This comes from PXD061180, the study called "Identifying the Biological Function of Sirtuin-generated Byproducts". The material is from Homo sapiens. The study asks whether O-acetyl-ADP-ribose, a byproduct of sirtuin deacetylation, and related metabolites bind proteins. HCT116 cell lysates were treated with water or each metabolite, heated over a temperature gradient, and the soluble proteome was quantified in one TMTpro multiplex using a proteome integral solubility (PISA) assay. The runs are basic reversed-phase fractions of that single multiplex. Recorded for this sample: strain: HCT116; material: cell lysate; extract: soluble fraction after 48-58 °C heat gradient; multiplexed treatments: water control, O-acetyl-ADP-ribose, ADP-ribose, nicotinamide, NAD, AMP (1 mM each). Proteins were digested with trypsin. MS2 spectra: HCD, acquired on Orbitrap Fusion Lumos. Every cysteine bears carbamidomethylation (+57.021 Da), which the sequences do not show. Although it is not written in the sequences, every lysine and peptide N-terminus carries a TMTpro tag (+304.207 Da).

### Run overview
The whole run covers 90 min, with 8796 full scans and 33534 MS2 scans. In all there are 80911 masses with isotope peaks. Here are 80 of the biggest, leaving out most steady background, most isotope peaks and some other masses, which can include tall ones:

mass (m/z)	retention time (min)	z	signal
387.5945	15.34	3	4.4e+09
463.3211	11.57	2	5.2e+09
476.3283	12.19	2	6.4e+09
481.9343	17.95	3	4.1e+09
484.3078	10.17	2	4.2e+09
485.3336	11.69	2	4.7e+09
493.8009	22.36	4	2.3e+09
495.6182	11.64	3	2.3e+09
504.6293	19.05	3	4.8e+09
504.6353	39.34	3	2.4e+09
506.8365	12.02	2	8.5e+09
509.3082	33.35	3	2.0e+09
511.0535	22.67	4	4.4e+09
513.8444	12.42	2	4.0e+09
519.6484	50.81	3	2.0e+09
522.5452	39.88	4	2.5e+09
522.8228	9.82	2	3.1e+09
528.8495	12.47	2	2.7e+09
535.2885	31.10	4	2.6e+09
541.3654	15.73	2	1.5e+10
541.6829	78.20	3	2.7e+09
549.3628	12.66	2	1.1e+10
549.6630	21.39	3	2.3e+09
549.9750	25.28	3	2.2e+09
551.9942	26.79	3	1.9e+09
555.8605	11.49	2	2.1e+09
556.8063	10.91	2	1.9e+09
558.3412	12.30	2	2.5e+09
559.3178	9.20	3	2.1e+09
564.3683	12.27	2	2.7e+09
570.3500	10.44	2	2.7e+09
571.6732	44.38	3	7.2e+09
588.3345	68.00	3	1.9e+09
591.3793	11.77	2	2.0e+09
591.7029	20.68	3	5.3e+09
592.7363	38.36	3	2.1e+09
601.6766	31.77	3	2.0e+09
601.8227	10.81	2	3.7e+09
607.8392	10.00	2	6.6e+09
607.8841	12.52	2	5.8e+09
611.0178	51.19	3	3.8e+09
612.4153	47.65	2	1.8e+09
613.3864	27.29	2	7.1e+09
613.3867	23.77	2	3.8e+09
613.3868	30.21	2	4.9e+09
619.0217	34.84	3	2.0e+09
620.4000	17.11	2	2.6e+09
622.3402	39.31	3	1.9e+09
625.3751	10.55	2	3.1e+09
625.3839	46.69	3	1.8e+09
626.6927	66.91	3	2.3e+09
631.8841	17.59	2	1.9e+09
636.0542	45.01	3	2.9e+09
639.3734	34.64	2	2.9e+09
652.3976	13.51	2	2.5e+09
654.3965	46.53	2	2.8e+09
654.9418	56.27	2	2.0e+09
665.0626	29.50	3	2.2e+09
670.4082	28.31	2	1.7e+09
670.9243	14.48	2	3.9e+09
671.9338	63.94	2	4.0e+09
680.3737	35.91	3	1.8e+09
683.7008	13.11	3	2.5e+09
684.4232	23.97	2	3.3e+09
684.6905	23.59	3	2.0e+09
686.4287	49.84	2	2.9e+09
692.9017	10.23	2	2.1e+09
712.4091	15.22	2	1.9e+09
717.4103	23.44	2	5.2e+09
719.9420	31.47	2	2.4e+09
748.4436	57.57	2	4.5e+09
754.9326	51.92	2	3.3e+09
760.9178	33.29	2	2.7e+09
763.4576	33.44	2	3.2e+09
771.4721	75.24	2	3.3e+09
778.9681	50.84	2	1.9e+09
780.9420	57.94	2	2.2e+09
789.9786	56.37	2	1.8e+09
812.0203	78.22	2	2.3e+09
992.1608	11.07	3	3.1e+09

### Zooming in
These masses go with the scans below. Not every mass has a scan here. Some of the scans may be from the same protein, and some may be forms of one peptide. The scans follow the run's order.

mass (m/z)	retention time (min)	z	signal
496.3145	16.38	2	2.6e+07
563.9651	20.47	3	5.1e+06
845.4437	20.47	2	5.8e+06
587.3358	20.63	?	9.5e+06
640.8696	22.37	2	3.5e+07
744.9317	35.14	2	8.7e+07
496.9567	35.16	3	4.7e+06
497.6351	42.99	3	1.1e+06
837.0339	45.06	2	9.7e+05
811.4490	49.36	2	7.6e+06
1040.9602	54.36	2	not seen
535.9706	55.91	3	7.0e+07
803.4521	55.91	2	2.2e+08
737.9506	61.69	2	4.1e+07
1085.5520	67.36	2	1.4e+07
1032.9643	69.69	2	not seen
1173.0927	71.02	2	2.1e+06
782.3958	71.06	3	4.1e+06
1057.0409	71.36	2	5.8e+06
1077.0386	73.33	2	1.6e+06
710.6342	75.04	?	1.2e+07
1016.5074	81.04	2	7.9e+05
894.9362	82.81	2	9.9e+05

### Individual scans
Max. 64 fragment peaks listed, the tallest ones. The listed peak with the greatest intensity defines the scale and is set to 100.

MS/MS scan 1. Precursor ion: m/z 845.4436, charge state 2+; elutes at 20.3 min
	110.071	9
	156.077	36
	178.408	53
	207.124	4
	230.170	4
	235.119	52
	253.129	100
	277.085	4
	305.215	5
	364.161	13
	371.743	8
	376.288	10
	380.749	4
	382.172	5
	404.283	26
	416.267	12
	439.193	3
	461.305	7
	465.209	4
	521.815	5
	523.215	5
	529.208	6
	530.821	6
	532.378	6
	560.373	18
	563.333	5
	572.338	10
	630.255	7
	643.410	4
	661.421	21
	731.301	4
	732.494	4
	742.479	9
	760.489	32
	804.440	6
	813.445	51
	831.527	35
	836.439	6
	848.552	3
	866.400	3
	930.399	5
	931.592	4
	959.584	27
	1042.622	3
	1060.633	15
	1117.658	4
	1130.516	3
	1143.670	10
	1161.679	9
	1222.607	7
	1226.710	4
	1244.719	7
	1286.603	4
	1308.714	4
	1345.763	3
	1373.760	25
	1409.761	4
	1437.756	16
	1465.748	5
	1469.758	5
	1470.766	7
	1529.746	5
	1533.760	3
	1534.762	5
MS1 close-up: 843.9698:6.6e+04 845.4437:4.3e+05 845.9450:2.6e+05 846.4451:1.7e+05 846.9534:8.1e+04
Proposed peptide: VGVTVAQTTM(+15.99)EPH - 0.99
Matched peaks:
253.13,y2
235.12,y2-H2O
813.45,precursor-CH4SO 2+
156.08,y1
831.53,b6
760.49,b5
959.58,b7
404.28,b1
1373.76,b11-CH4SO
661.42,b4
560.37,b3
1437.76,b11
1060.63,b8
364.16,y3-H2O
1143.67,b9-H2O
376.29,a1
742.48,b5-H2O
1161.68,b9
110.07,Imm-H
461.31,b2
1244.72,b10-CH4SO
1222.61,y12-CH4SO
630.26,y5
836.44,precursor-H2O 2+
529.21,y4
532.38,a3
305.22,tag ion
382.17,y3
930.40,y8
1286.60,y12
643.41,b4-H2O
1308.71,b10
465.21,y4-CH4SO
931.59,a7
732.49,a5
731.30,y6
277.09,int. M(+15.99)E
1409.76,a11
866.40,y8-CH4SO
1042.62,b8-H2O
1130.52,y10

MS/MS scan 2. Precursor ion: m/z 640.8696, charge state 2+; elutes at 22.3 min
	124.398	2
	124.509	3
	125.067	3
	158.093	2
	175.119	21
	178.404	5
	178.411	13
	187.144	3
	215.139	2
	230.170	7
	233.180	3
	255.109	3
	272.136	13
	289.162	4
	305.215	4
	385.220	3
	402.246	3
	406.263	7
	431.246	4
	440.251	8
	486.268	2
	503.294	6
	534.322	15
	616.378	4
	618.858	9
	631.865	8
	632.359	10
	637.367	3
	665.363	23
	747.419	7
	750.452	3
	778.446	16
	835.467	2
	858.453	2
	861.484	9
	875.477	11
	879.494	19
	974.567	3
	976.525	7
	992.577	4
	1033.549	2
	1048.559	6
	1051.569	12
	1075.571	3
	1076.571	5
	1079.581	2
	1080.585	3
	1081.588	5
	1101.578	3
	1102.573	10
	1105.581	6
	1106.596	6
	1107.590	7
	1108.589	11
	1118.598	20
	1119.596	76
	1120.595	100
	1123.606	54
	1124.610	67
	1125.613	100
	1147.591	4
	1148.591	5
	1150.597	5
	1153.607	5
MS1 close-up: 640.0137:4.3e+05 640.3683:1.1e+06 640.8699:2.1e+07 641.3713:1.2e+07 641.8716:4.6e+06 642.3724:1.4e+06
Proposed peptide: TQMITINR - 0.99
Matched peaks:
665.36,b3
175.12,y1
879.49,b5
778.45,b4
534.32,b2
272.14,y2-NH3
875.48,y7
632.36,precursor-NH3 2+
861.48,b5-H2O
631.87,precursor-H2O 2+
406.26,b1
747.42,y6
503.29,y4
992.58,b6
616.38,y5
289.16,y2
305.22,tag ion
402.25,y3
974.57,b6-H2O
637.37,a3
750.45,a4
385.22,y3-NH3
158.09,y1-NH3
486.27,y4-NH3
858.45,y7-NH3

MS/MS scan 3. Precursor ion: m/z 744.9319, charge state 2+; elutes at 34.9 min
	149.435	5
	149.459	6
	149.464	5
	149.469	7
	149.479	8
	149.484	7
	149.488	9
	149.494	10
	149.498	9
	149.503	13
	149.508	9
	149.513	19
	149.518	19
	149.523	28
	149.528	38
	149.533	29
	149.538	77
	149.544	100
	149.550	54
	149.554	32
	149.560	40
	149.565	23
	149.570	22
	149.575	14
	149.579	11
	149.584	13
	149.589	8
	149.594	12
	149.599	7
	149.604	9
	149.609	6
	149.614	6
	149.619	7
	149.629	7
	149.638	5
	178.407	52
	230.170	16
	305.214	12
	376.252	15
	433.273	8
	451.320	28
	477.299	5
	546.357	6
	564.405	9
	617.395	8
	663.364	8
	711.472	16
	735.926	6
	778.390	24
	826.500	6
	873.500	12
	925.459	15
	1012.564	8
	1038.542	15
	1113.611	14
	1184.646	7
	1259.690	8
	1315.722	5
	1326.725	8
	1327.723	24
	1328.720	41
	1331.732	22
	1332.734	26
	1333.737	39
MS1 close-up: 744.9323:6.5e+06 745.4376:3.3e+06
Proposed peptide: ATGEDFLK - 0.90
Matched peaks:
451.32,y1
778.39,b5
711.47,y3
1038.54,b7
376.25,b1
925.46,b6
1113.61,y7
305.21,tag ion
564.41,y2
1012.56,y6
663.36,b4
826.50,y4
735.93,precursor-H2O 2+
477.30,b2

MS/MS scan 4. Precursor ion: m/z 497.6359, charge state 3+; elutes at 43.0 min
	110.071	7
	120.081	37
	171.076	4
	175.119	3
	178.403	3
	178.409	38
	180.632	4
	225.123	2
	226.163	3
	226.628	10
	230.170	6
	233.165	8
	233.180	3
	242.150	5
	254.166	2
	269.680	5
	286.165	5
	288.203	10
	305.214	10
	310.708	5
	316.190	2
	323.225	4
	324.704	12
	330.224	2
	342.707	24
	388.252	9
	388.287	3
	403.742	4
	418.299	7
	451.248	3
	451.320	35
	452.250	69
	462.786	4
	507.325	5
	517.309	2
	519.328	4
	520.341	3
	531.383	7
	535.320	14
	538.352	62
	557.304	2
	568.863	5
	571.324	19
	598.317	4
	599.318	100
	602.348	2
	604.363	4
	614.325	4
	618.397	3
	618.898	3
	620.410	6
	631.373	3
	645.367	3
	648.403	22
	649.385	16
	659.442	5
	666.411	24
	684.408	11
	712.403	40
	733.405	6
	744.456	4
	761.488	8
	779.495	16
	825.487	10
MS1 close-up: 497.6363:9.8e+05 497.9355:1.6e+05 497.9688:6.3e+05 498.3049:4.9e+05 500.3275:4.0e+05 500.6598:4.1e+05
Proposed peptide: M(+15.99)FILQSK - 0.50; else M(+15.99)FLIQSK - 0.50
I/L variants: identical fragment masses.
Matched peaks, assuming the first:
599.32,b2
452.25,b1
538.35,y2
712.40,b3
120.08,Imm-F
451.32,y1
666.41,y3
648.40,y3-H2O
571.32,a2
649.39,y3-NH3
779.50,y4
535.32,b2-CH4SO
324.70,y3-H2O 2+
684.41,a3
825.49,b4
305.21,tag ion
761.49,y4-H2O
242.15,int. LQ
269.68,y2 2+
520.34,y2-H2O
226.16,y1 2+

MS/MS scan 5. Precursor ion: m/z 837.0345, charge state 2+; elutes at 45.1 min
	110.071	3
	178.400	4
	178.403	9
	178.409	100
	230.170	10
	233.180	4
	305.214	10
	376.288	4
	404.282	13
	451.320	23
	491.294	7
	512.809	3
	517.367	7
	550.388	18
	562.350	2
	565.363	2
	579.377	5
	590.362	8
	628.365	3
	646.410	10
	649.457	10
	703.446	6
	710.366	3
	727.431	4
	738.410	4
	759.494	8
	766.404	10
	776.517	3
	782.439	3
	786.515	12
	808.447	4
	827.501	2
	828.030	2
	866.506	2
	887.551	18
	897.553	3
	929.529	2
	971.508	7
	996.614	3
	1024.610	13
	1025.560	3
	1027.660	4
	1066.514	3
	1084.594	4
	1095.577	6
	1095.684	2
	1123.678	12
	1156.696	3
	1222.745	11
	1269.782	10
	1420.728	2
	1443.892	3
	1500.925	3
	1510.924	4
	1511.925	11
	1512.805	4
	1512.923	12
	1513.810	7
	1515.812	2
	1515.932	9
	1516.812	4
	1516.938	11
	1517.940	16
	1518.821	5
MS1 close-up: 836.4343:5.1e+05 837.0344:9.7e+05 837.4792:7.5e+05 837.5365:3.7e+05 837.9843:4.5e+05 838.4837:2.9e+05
Proposed peptide: VIELQHVVK - 0.99
Matched peaks:
451.32,y1
550.39,y2
887.55,b5
404.28,b1
1024.61,b6
1123.68,b7
786.52,y4
1222.75,b8
305.21,tag ion
649.46,y3
646.41,b3
1269.78,y8
759.49,b4
517.37,b2
376.29,a1
1027.66,y6
1156.70,y7
897.55,y5-NH3
110.07,Imm-H
512.81,b6 2+
996.61,a6
828.03,precursor-H2O 2+
1095.68,a7

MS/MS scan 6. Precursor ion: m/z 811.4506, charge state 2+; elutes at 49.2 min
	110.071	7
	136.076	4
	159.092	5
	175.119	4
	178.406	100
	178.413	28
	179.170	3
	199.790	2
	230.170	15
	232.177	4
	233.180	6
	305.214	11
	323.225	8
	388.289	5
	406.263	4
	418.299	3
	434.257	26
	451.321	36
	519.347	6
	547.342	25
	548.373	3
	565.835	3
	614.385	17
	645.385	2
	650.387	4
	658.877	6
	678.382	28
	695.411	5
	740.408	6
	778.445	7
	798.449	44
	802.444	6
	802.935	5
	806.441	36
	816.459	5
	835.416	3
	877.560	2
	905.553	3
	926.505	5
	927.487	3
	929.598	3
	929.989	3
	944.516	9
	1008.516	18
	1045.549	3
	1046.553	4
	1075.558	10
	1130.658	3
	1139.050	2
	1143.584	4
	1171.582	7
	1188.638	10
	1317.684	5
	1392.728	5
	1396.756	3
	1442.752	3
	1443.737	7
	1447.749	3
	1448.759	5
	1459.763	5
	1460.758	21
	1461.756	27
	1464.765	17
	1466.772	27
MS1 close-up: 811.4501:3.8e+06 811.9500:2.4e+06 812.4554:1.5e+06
Proposed peptide: ELMQW(+15.99)YK - 0.90
Matched peaks:
798.45,y3-H2O
806.44,b4
451.32,y1
678.38,b3
434.26,b1
547.34,b2
1008.52,b5
614.39,y2
305.21,tag ion
1075.56,y5
1188.64,y6
944.52,y4
1171.58,b6
778.45,a4
802.44,precursor-H2O 2+
519.35,a2
802.94,precursor-NH3 2+
816.46,y3
159.09,Imm-W
926.51,y4-H2O
136.08,Imm-Y
650.39,a3
406.26,a1
1143.58,a6
927.49,y4-NH3

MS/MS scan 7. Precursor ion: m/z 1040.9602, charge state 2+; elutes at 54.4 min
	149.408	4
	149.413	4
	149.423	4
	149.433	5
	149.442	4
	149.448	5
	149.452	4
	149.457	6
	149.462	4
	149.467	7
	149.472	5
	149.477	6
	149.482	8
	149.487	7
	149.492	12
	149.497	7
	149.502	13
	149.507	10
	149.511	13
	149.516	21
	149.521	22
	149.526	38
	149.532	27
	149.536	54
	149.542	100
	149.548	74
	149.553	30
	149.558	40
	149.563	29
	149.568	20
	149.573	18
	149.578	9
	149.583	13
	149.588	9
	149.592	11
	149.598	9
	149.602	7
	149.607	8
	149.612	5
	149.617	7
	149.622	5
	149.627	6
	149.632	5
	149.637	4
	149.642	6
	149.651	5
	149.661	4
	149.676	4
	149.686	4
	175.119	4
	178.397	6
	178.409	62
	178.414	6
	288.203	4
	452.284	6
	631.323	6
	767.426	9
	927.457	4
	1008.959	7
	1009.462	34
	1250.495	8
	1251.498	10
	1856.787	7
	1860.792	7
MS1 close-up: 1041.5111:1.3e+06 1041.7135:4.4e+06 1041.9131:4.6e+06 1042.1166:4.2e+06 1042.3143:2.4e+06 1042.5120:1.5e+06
Proposed peptide: FSLDCPSCDMM(+15.99)ELR - 0.50; else FSLDCPSCDM(+15.99)MELR - 0.40
The fragments leave the site open.
Matched peaks, assuming the first:
1251.50,y10-CH4SO M+1
767.43,b4
1250.50,y10-CH4SO
1008.96,precursor-CH4SO 2+
452.28,b1
631.32,y5-CH4SO
175.12,y1
927.46,b5
288.20,y2

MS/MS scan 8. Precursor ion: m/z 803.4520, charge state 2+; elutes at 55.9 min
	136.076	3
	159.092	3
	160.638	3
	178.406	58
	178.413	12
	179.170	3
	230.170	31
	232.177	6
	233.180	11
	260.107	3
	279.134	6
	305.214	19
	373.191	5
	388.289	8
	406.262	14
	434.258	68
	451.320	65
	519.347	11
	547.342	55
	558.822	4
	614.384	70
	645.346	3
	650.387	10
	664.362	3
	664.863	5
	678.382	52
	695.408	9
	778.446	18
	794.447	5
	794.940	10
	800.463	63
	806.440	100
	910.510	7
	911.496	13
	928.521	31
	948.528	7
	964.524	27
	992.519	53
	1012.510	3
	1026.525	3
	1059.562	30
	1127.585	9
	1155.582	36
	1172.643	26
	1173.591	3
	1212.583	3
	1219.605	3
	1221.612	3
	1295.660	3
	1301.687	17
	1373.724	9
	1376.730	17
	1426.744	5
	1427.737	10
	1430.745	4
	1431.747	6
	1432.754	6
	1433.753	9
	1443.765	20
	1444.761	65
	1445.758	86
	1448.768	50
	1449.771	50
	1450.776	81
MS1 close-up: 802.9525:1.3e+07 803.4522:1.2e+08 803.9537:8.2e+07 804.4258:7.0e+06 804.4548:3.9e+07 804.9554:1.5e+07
Compared with scan 6, this peptide measures about 16.00 Da lighter. Shared peaks include scan 6's b1, b2, b3, b4, y1 and y2. Moved by the same mass: that scan's b5 to 992.52, b6 to 1155.58, y3 to 800.46, y4 to 928.52, y5 to 1059.56.
Proposed peptide: ELMQWYK - 0.99
Matched peaks:
806.44,b4
614.38,y2
434.26,b1
451.32,y1
800.46,y3
547.34,b2
992.52,b5
678.38,b3
1155.58,b6
928.52,y4
1059.56,y5
964.52,a5
1172.64,y6
305.21,tag ion
778.45,a4
406.26,a1
911.50,y4-NH3
519.35,a2
650.39,a3
794.94,precursor-NH3 2+
1127.59,a6
910.51,y4-H2O
373.19,int. LMQ
794.45,precursor-H2O 2+
260.11,int. MQ
136.08,Imm-Y
159.09,Imm-W

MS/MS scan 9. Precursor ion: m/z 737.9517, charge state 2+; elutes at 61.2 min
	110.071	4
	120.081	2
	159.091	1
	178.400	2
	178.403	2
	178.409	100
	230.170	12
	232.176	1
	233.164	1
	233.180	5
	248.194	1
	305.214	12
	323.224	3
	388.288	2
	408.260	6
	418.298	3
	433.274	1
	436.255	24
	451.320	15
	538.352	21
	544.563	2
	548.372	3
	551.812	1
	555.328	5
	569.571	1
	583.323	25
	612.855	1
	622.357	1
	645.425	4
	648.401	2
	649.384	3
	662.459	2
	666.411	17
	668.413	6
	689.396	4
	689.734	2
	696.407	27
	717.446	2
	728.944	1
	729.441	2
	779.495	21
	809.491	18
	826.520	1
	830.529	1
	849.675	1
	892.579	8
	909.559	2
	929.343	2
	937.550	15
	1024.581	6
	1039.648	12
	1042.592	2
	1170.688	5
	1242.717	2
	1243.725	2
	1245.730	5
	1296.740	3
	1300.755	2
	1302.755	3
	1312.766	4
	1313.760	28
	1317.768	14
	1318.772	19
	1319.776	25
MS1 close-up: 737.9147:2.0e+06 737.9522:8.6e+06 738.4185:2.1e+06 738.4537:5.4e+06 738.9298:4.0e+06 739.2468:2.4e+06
Proposed peptide: MFILQSK - 0.50; else MFLIQSK - 0.50
I/L variants: identical fragment masses.
Matched peaks, assuming the first:
696.41,b3
583.32,b2
436.26,b1
779.50,y4
538.35,y2
809.49,b4
666.41,y3
937.55,b5
451.32,y1
1039.65,y6
305.21,tag ion
892.58,y5
408.26,a1
668.41,a3
1024.58,b6
555.33,a2
649.38,y3-NH3
648.40,y3-H2O
729.44,precursor-NH3 2+
909.56,a5
120.08,Imm-F
728.94,precursor-H2O 2+

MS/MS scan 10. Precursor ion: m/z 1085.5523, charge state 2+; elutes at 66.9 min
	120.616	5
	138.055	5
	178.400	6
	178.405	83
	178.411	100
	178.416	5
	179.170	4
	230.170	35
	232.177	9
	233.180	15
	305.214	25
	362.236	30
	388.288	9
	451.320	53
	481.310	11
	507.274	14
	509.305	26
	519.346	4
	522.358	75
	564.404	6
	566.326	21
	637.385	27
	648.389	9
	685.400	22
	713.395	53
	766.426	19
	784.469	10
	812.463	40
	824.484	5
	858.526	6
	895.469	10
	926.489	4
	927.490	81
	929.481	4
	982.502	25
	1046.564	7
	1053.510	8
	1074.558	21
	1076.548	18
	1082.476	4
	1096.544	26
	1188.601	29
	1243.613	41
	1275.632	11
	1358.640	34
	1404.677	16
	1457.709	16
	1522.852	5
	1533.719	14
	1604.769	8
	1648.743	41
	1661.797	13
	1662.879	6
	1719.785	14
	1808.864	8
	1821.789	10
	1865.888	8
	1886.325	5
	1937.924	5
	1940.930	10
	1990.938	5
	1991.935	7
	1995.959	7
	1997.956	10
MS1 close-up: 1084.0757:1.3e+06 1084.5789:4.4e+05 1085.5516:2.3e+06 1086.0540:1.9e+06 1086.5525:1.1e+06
Proposed peptide: GFGFVDFNSEEDAK - 0.99
Matched peaks:
927.49,b6
522.36,y2
713.40,b4
451.32,y1
1243.61,y8
1648.74,b12
812.46,b5
1358.64,y9
362.24,b1
1188.60,b8
637.39,y3
509.31,b2
1096.54,y7
305.21,tag ion
982.50,y6
685.40,a4
566.33,b3
1074.56,b7
766.43,y4
1076.55,precursor-H2O 2+
1404.68,b10
1457.71,y10
1533.72,b11
1719.79,b13
1661.80,y12
1275.63,b9
481.31,a2
784.47,a5
895.47,y5
1604.77,y11
1808.86,y13
1046.56,a7

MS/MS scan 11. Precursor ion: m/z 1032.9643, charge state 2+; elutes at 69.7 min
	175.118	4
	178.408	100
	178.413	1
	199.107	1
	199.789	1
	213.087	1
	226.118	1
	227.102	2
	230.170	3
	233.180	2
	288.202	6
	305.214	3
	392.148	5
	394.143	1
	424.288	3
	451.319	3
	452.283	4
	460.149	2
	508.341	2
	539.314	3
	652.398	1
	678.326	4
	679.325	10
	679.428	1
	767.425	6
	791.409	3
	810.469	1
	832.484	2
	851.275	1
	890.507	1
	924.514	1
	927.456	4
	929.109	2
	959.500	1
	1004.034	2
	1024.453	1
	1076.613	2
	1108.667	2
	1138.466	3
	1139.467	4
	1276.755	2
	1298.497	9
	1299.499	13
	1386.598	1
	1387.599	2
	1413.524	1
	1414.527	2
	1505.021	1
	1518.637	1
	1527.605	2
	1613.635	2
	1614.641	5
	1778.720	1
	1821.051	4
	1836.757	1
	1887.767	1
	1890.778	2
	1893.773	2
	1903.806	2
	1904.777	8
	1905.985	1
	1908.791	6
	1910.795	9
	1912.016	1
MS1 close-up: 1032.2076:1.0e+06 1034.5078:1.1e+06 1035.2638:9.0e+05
Proposed peptide: FSLDCPSCDMMELR - 0.99
Matched peaks:
1299.50,y10 M+1
679.33,y5
1298.50,y10
767.43,b4
288.20,y2
452.28,b1
927.46,b5
1139.47,y9 M+1
175.12,y1
305.21,tag ion
1138.47,y9
539.31,b2
424.29,a1
1613.64,y13
460.15,int. DCPS
1024.45,precursor-NH3 2+
1386.60,b9
652.40,b3
1413.52,y11

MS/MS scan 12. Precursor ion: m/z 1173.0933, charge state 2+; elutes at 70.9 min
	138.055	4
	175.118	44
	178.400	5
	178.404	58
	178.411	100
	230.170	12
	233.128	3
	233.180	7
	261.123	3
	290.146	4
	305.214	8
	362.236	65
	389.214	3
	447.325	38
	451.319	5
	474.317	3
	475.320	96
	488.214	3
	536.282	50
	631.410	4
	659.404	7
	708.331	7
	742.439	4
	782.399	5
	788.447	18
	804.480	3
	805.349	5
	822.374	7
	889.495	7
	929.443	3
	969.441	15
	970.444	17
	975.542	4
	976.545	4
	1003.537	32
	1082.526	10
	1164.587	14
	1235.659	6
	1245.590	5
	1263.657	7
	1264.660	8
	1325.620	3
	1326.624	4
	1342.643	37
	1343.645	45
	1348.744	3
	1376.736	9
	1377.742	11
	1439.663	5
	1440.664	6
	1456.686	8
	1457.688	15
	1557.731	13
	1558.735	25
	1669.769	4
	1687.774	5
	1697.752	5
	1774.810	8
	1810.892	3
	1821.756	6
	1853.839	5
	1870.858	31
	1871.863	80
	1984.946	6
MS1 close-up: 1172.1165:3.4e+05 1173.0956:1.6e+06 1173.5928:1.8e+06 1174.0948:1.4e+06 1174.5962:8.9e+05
Proposed peptide: GLPSETNPYIFNGDFVDR - 0.99
Matched peaks:
475.32,b2
362.24,b1
536.28,y4
1343.65,y11 M+1
175.12,y1
447.33,a2
1342.64,y11
1003.54,b7
1870.86,y16
1558.74,y13 M+1
788.45,b5
970.44,y8 M+1
969.44,y8
1164.59,precursor-NH3 2+
1557.73,y13
1377.74,b10 M+1
1082.53,y9
1376.74,b10
1456.69,y12
1264.66,b9 M+1
305.21,tag ion
822.37,y7
708.33,y6
659.40,b4
889.50,b6
1263.66,b9
1440.66,y12-NH3 M+1
1235.66,a9
1853.84,y16-NH3
1439.66,y12-NH3
805.35,y7-NH3
1245.59,y10
1326.62,y11-NH3 M+1
290.15,y2
631.41,a4
975.54,a7
261.12,int. PY
1348.74,a10
389.21,y3
233.13,int. PY-CO
1325.62,y11-NH3

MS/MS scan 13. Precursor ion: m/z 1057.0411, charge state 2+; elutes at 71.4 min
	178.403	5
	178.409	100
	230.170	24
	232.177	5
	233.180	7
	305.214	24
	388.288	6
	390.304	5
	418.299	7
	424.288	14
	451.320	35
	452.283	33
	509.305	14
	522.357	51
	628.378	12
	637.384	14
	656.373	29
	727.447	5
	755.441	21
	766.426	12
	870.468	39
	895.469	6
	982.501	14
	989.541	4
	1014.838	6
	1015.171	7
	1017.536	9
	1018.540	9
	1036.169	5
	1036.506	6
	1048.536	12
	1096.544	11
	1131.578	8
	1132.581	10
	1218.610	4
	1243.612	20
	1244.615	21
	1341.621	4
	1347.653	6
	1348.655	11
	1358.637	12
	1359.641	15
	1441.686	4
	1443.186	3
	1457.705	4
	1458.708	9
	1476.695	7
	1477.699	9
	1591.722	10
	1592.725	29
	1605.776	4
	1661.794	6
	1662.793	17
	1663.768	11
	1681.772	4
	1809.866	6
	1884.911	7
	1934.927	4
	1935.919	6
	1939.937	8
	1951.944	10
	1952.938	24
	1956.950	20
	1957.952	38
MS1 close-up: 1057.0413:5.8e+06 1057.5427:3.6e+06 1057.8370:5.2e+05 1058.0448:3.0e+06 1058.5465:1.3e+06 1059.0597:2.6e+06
Compared with scan 10, the neutral mass is about 57.02 Da lighter. Shared peaks include scan 10's y4, y5, y6, y7, y8, y9, y10 and y12. Moved by the same mass: scan 10's b2 to 452.28 (b1 here), b3 to 509.31 (b2 here), b4 to 656.37 (b3 here), b5 to 755.44 (b4 here), b6 to 870.47 (b5 here).
Proposed peptide: FGFVDFNSEEDAK - 0.99
Matched peaks:
522.36,y2
870.47,b5
451.32,y1
452.28,b1
656.37,b3
305.21,tag ion
755.44,b4
1244.62,y8 M+1
1243.61,y8
1359.64,y9 M+1
509.31,b2
982.50,y6
424.29,a1
637.38,y3
1358.64,y9
628.38,a3
766.43,y4
1048.54,precursor-NH3 2+
1096.54,y7
1132.58,b7 M+1
1591.72,b11
1018.54,b6 M+1
1017.54,b6
1477.70,b10 M+1
1131.58,b7
1476.70,b10
1661.79,y12
1347.65,b9
895.47,y5
727.45,a4
1457.71,y10
1218.61,b8
989.54,a6
1341.62,y9-NH3

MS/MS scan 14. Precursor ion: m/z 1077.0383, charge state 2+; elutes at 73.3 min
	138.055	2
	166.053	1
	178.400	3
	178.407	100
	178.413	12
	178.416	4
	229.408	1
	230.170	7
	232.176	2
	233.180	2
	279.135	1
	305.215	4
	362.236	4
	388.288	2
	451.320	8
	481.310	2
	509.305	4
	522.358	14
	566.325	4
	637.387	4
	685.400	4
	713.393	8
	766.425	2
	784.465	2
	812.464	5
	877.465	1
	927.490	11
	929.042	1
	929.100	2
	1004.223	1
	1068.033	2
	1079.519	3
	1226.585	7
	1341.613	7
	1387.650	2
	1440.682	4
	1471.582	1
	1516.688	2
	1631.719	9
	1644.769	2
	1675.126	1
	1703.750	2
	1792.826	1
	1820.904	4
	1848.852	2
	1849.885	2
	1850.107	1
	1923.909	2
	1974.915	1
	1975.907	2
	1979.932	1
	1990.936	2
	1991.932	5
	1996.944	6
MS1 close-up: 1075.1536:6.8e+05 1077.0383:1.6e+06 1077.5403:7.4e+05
Compared with scan 10, the neutral mass is about 17.03 Da lighter. Shared peaks include that scan's b3, b4, b5, b6, y1, y2, y3 and y4. Shifted by that mass: scan 10's b10 to 1387.65, b11 to 1516.69, b12 to 1631.72, y7 to 1079.52, y8 to 1226.59.
Proposed peptide: GFGFVDFN(-17.03)SEEDAK - 0.70
Matched peaks:
522.36,y2
927.49,b6
1631.72,b12
451.32,y1
713.39,b4
1341.61,y9
1226.59,y8
812.46,b5
305.22,tag ion
1440.68,y10
509.31,b2
362.24,b1
566.33,b3
685.40,a4
637.39,y3
1079.52,y7
1644.77,y12
1387.65,b10
481.31,a2
1068.03,precursor-H2O 2+
784.47,a5
766.43,y4
1516.69,b11
877.47,y5-H2O

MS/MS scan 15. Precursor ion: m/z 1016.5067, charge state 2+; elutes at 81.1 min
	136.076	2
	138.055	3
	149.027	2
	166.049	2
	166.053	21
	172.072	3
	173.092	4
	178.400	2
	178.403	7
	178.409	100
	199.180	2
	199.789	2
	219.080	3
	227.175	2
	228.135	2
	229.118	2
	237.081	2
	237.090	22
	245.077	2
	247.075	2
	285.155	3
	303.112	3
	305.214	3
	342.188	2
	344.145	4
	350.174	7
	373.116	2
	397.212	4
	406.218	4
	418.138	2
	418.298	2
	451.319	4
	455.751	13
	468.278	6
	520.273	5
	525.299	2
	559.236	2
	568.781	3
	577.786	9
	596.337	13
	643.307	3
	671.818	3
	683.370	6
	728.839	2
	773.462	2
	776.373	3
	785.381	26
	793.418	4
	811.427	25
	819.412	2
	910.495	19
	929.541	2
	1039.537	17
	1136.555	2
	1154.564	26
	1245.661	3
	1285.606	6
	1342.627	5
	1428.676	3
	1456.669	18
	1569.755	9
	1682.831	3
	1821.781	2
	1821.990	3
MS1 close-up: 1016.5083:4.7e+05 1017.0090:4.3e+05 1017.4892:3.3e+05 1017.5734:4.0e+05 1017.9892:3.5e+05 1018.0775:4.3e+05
Proposed peptide: YGASQVEDMGNIILAM(+15.99) - 0.99
Matched peaks:
1154.56,b8
811.43,b5
237.09,y2
166.05,y1
910.50,b6
1456.67,b11
1039.54,b7
596.34,b3
1569.76,b12
350.17,y3
468.28,b1
1285.61,b9
683.37,b4
1342.63,b10
793.42,b5-H2O
173.09,y2-CH4SO
344.15,int. VED
219.08,y2-H2O
305.21,tag ion
303.11,int. MGN
1682.83,b13
1428.68,a11
285.16,int. GNI
172.07,int. GN
525.30,b2
418.14,int. DMGN
199.18,int. II-CO
227.18,int. II
245.08,int. ED
229.12,int. VE
228.14,int. QV
247.08,int. DM
1136.56,b8-H2O
136.08,Imm-Y

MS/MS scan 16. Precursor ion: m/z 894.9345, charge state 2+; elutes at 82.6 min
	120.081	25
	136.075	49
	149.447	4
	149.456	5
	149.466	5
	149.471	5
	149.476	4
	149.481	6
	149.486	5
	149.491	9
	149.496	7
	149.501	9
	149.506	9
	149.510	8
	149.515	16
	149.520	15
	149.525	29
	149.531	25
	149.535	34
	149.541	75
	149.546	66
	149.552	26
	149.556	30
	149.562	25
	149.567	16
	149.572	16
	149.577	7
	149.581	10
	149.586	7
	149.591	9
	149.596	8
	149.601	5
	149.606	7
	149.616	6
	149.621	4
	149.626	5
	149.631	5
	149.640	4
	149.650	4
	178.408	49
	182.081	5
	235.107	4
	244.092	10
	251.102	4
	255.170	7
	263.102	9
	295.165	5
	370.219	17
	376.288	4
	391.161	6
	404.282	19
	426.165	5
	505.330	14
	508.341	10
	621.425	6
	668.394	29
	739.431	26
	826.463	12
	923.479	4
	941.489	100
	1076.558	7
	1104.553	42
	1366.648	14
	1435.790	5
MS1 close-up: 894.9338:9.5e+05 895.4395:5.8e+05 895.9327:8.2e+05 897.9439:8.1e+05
Proposed peptide: VTYASDYFDQLY - 0.99
Matched peaks:
941.49,b6
136.08,Imm-Y
1104.55,b7
668.39,b3
739.43,b4
120.08,Imm-F
404.28,b1
505.33,b2
1366.65,b9
826.46,b5
1076.56,a7
391.16,int. FDQ
426.17,int. DYF
295.17,y2
182.08,y1
923.48,b6-H2O
376.29,a1

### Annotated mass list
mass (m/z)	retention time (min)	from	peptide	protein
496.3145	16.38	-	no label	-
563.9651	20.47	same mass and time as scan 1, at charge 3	VGVTVAQTTM(+15.99)EPH	QARS1
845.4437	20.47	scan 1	VGVTVAQTTM(+15.99)EPH	QARS1
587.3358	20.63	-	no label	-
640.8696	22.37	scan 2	TQMITINR	CCAR1
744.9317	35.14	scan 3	ATGEDFLK	ESRP1
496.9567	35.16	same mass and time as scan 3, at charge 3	ATGEDFLK	ESRP1
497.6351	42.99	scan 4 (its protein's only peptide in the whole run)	M(+15.99)FILQSK (I or L uncertain)	DPP10 (or a close relative) (rests on one peptide)
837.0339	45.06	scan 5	VIELQHVVK	QARS1
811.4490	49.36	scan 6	ELMQW(+15.99)YK	PPP5C
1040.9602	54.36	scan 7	FSLDCPSCDMM(+15.99)ELR (site uncertain)	CCAR1
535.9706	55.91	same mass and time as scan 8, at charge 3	ELMQWYK	PPP5C
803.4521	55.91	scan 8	ELMQWYK	PPP5C
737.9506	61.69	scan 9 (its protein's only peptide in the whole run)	MFILQSK (I or L uncertain)	DPP10 (or a close relative) (rests on one peptide)
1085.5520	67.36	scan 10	GFGFVDFNSEEDAK	NCL
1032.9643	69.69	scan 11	FSLDCPSCDMMELR	CCAR1
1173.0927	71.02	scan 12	GLPSETNPYIFNGDFVDR	PPP5C
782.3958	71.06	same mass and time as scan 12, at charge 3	GLPSETNPYIFNGDFVDR	PPP5C
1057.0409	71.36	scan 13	FGFVDFNSEEDAK	NCL
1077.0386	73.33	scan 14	GFGFVDFN(-17.03)SEEDAK (uncertain)	NCL, if the peptide is right
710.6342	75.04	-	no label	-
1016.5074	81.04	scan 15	YGASQVEDMGNIILAM(+15.99)	ESRP1
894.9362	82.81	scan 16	VTYASDYFDQLY	QARS1

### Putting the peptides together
- Scans 1, 5 and 16: 3 peptides of Glutamine--tRNA ligase (QARS1, P47897). These scans cover residues 332-343, 539-551 and 644-652 of its 775 residues.
- Scans 2, 7 and 11: 2 peptides of Cell division cycle and apoptosis regulator protein 1 (CCAR1, Q8IX12). These scans cover residues 369-382 and 916-923 of its 1150 residues.
- Scans 3 and 15: 2 peptides of Epithelial splicing regulatory protein 1 (ESRP1, Q6NXG1). These scans cover residues 176-191 and 300-307 of its 681 residues.
- Scans 6, 8 and 12: 2 peptides of Serine/threonine-protein phosphatase 5 (PPP5C, P53041). These scans cover residues 193-199 and 258-275 of its 499 residues.
- Scans 10 and 13: 2 peptides of Nucleolin (NCL, P19338). These scans cover residues 611-624 of its 710 residues. Scan 14 may belong here too.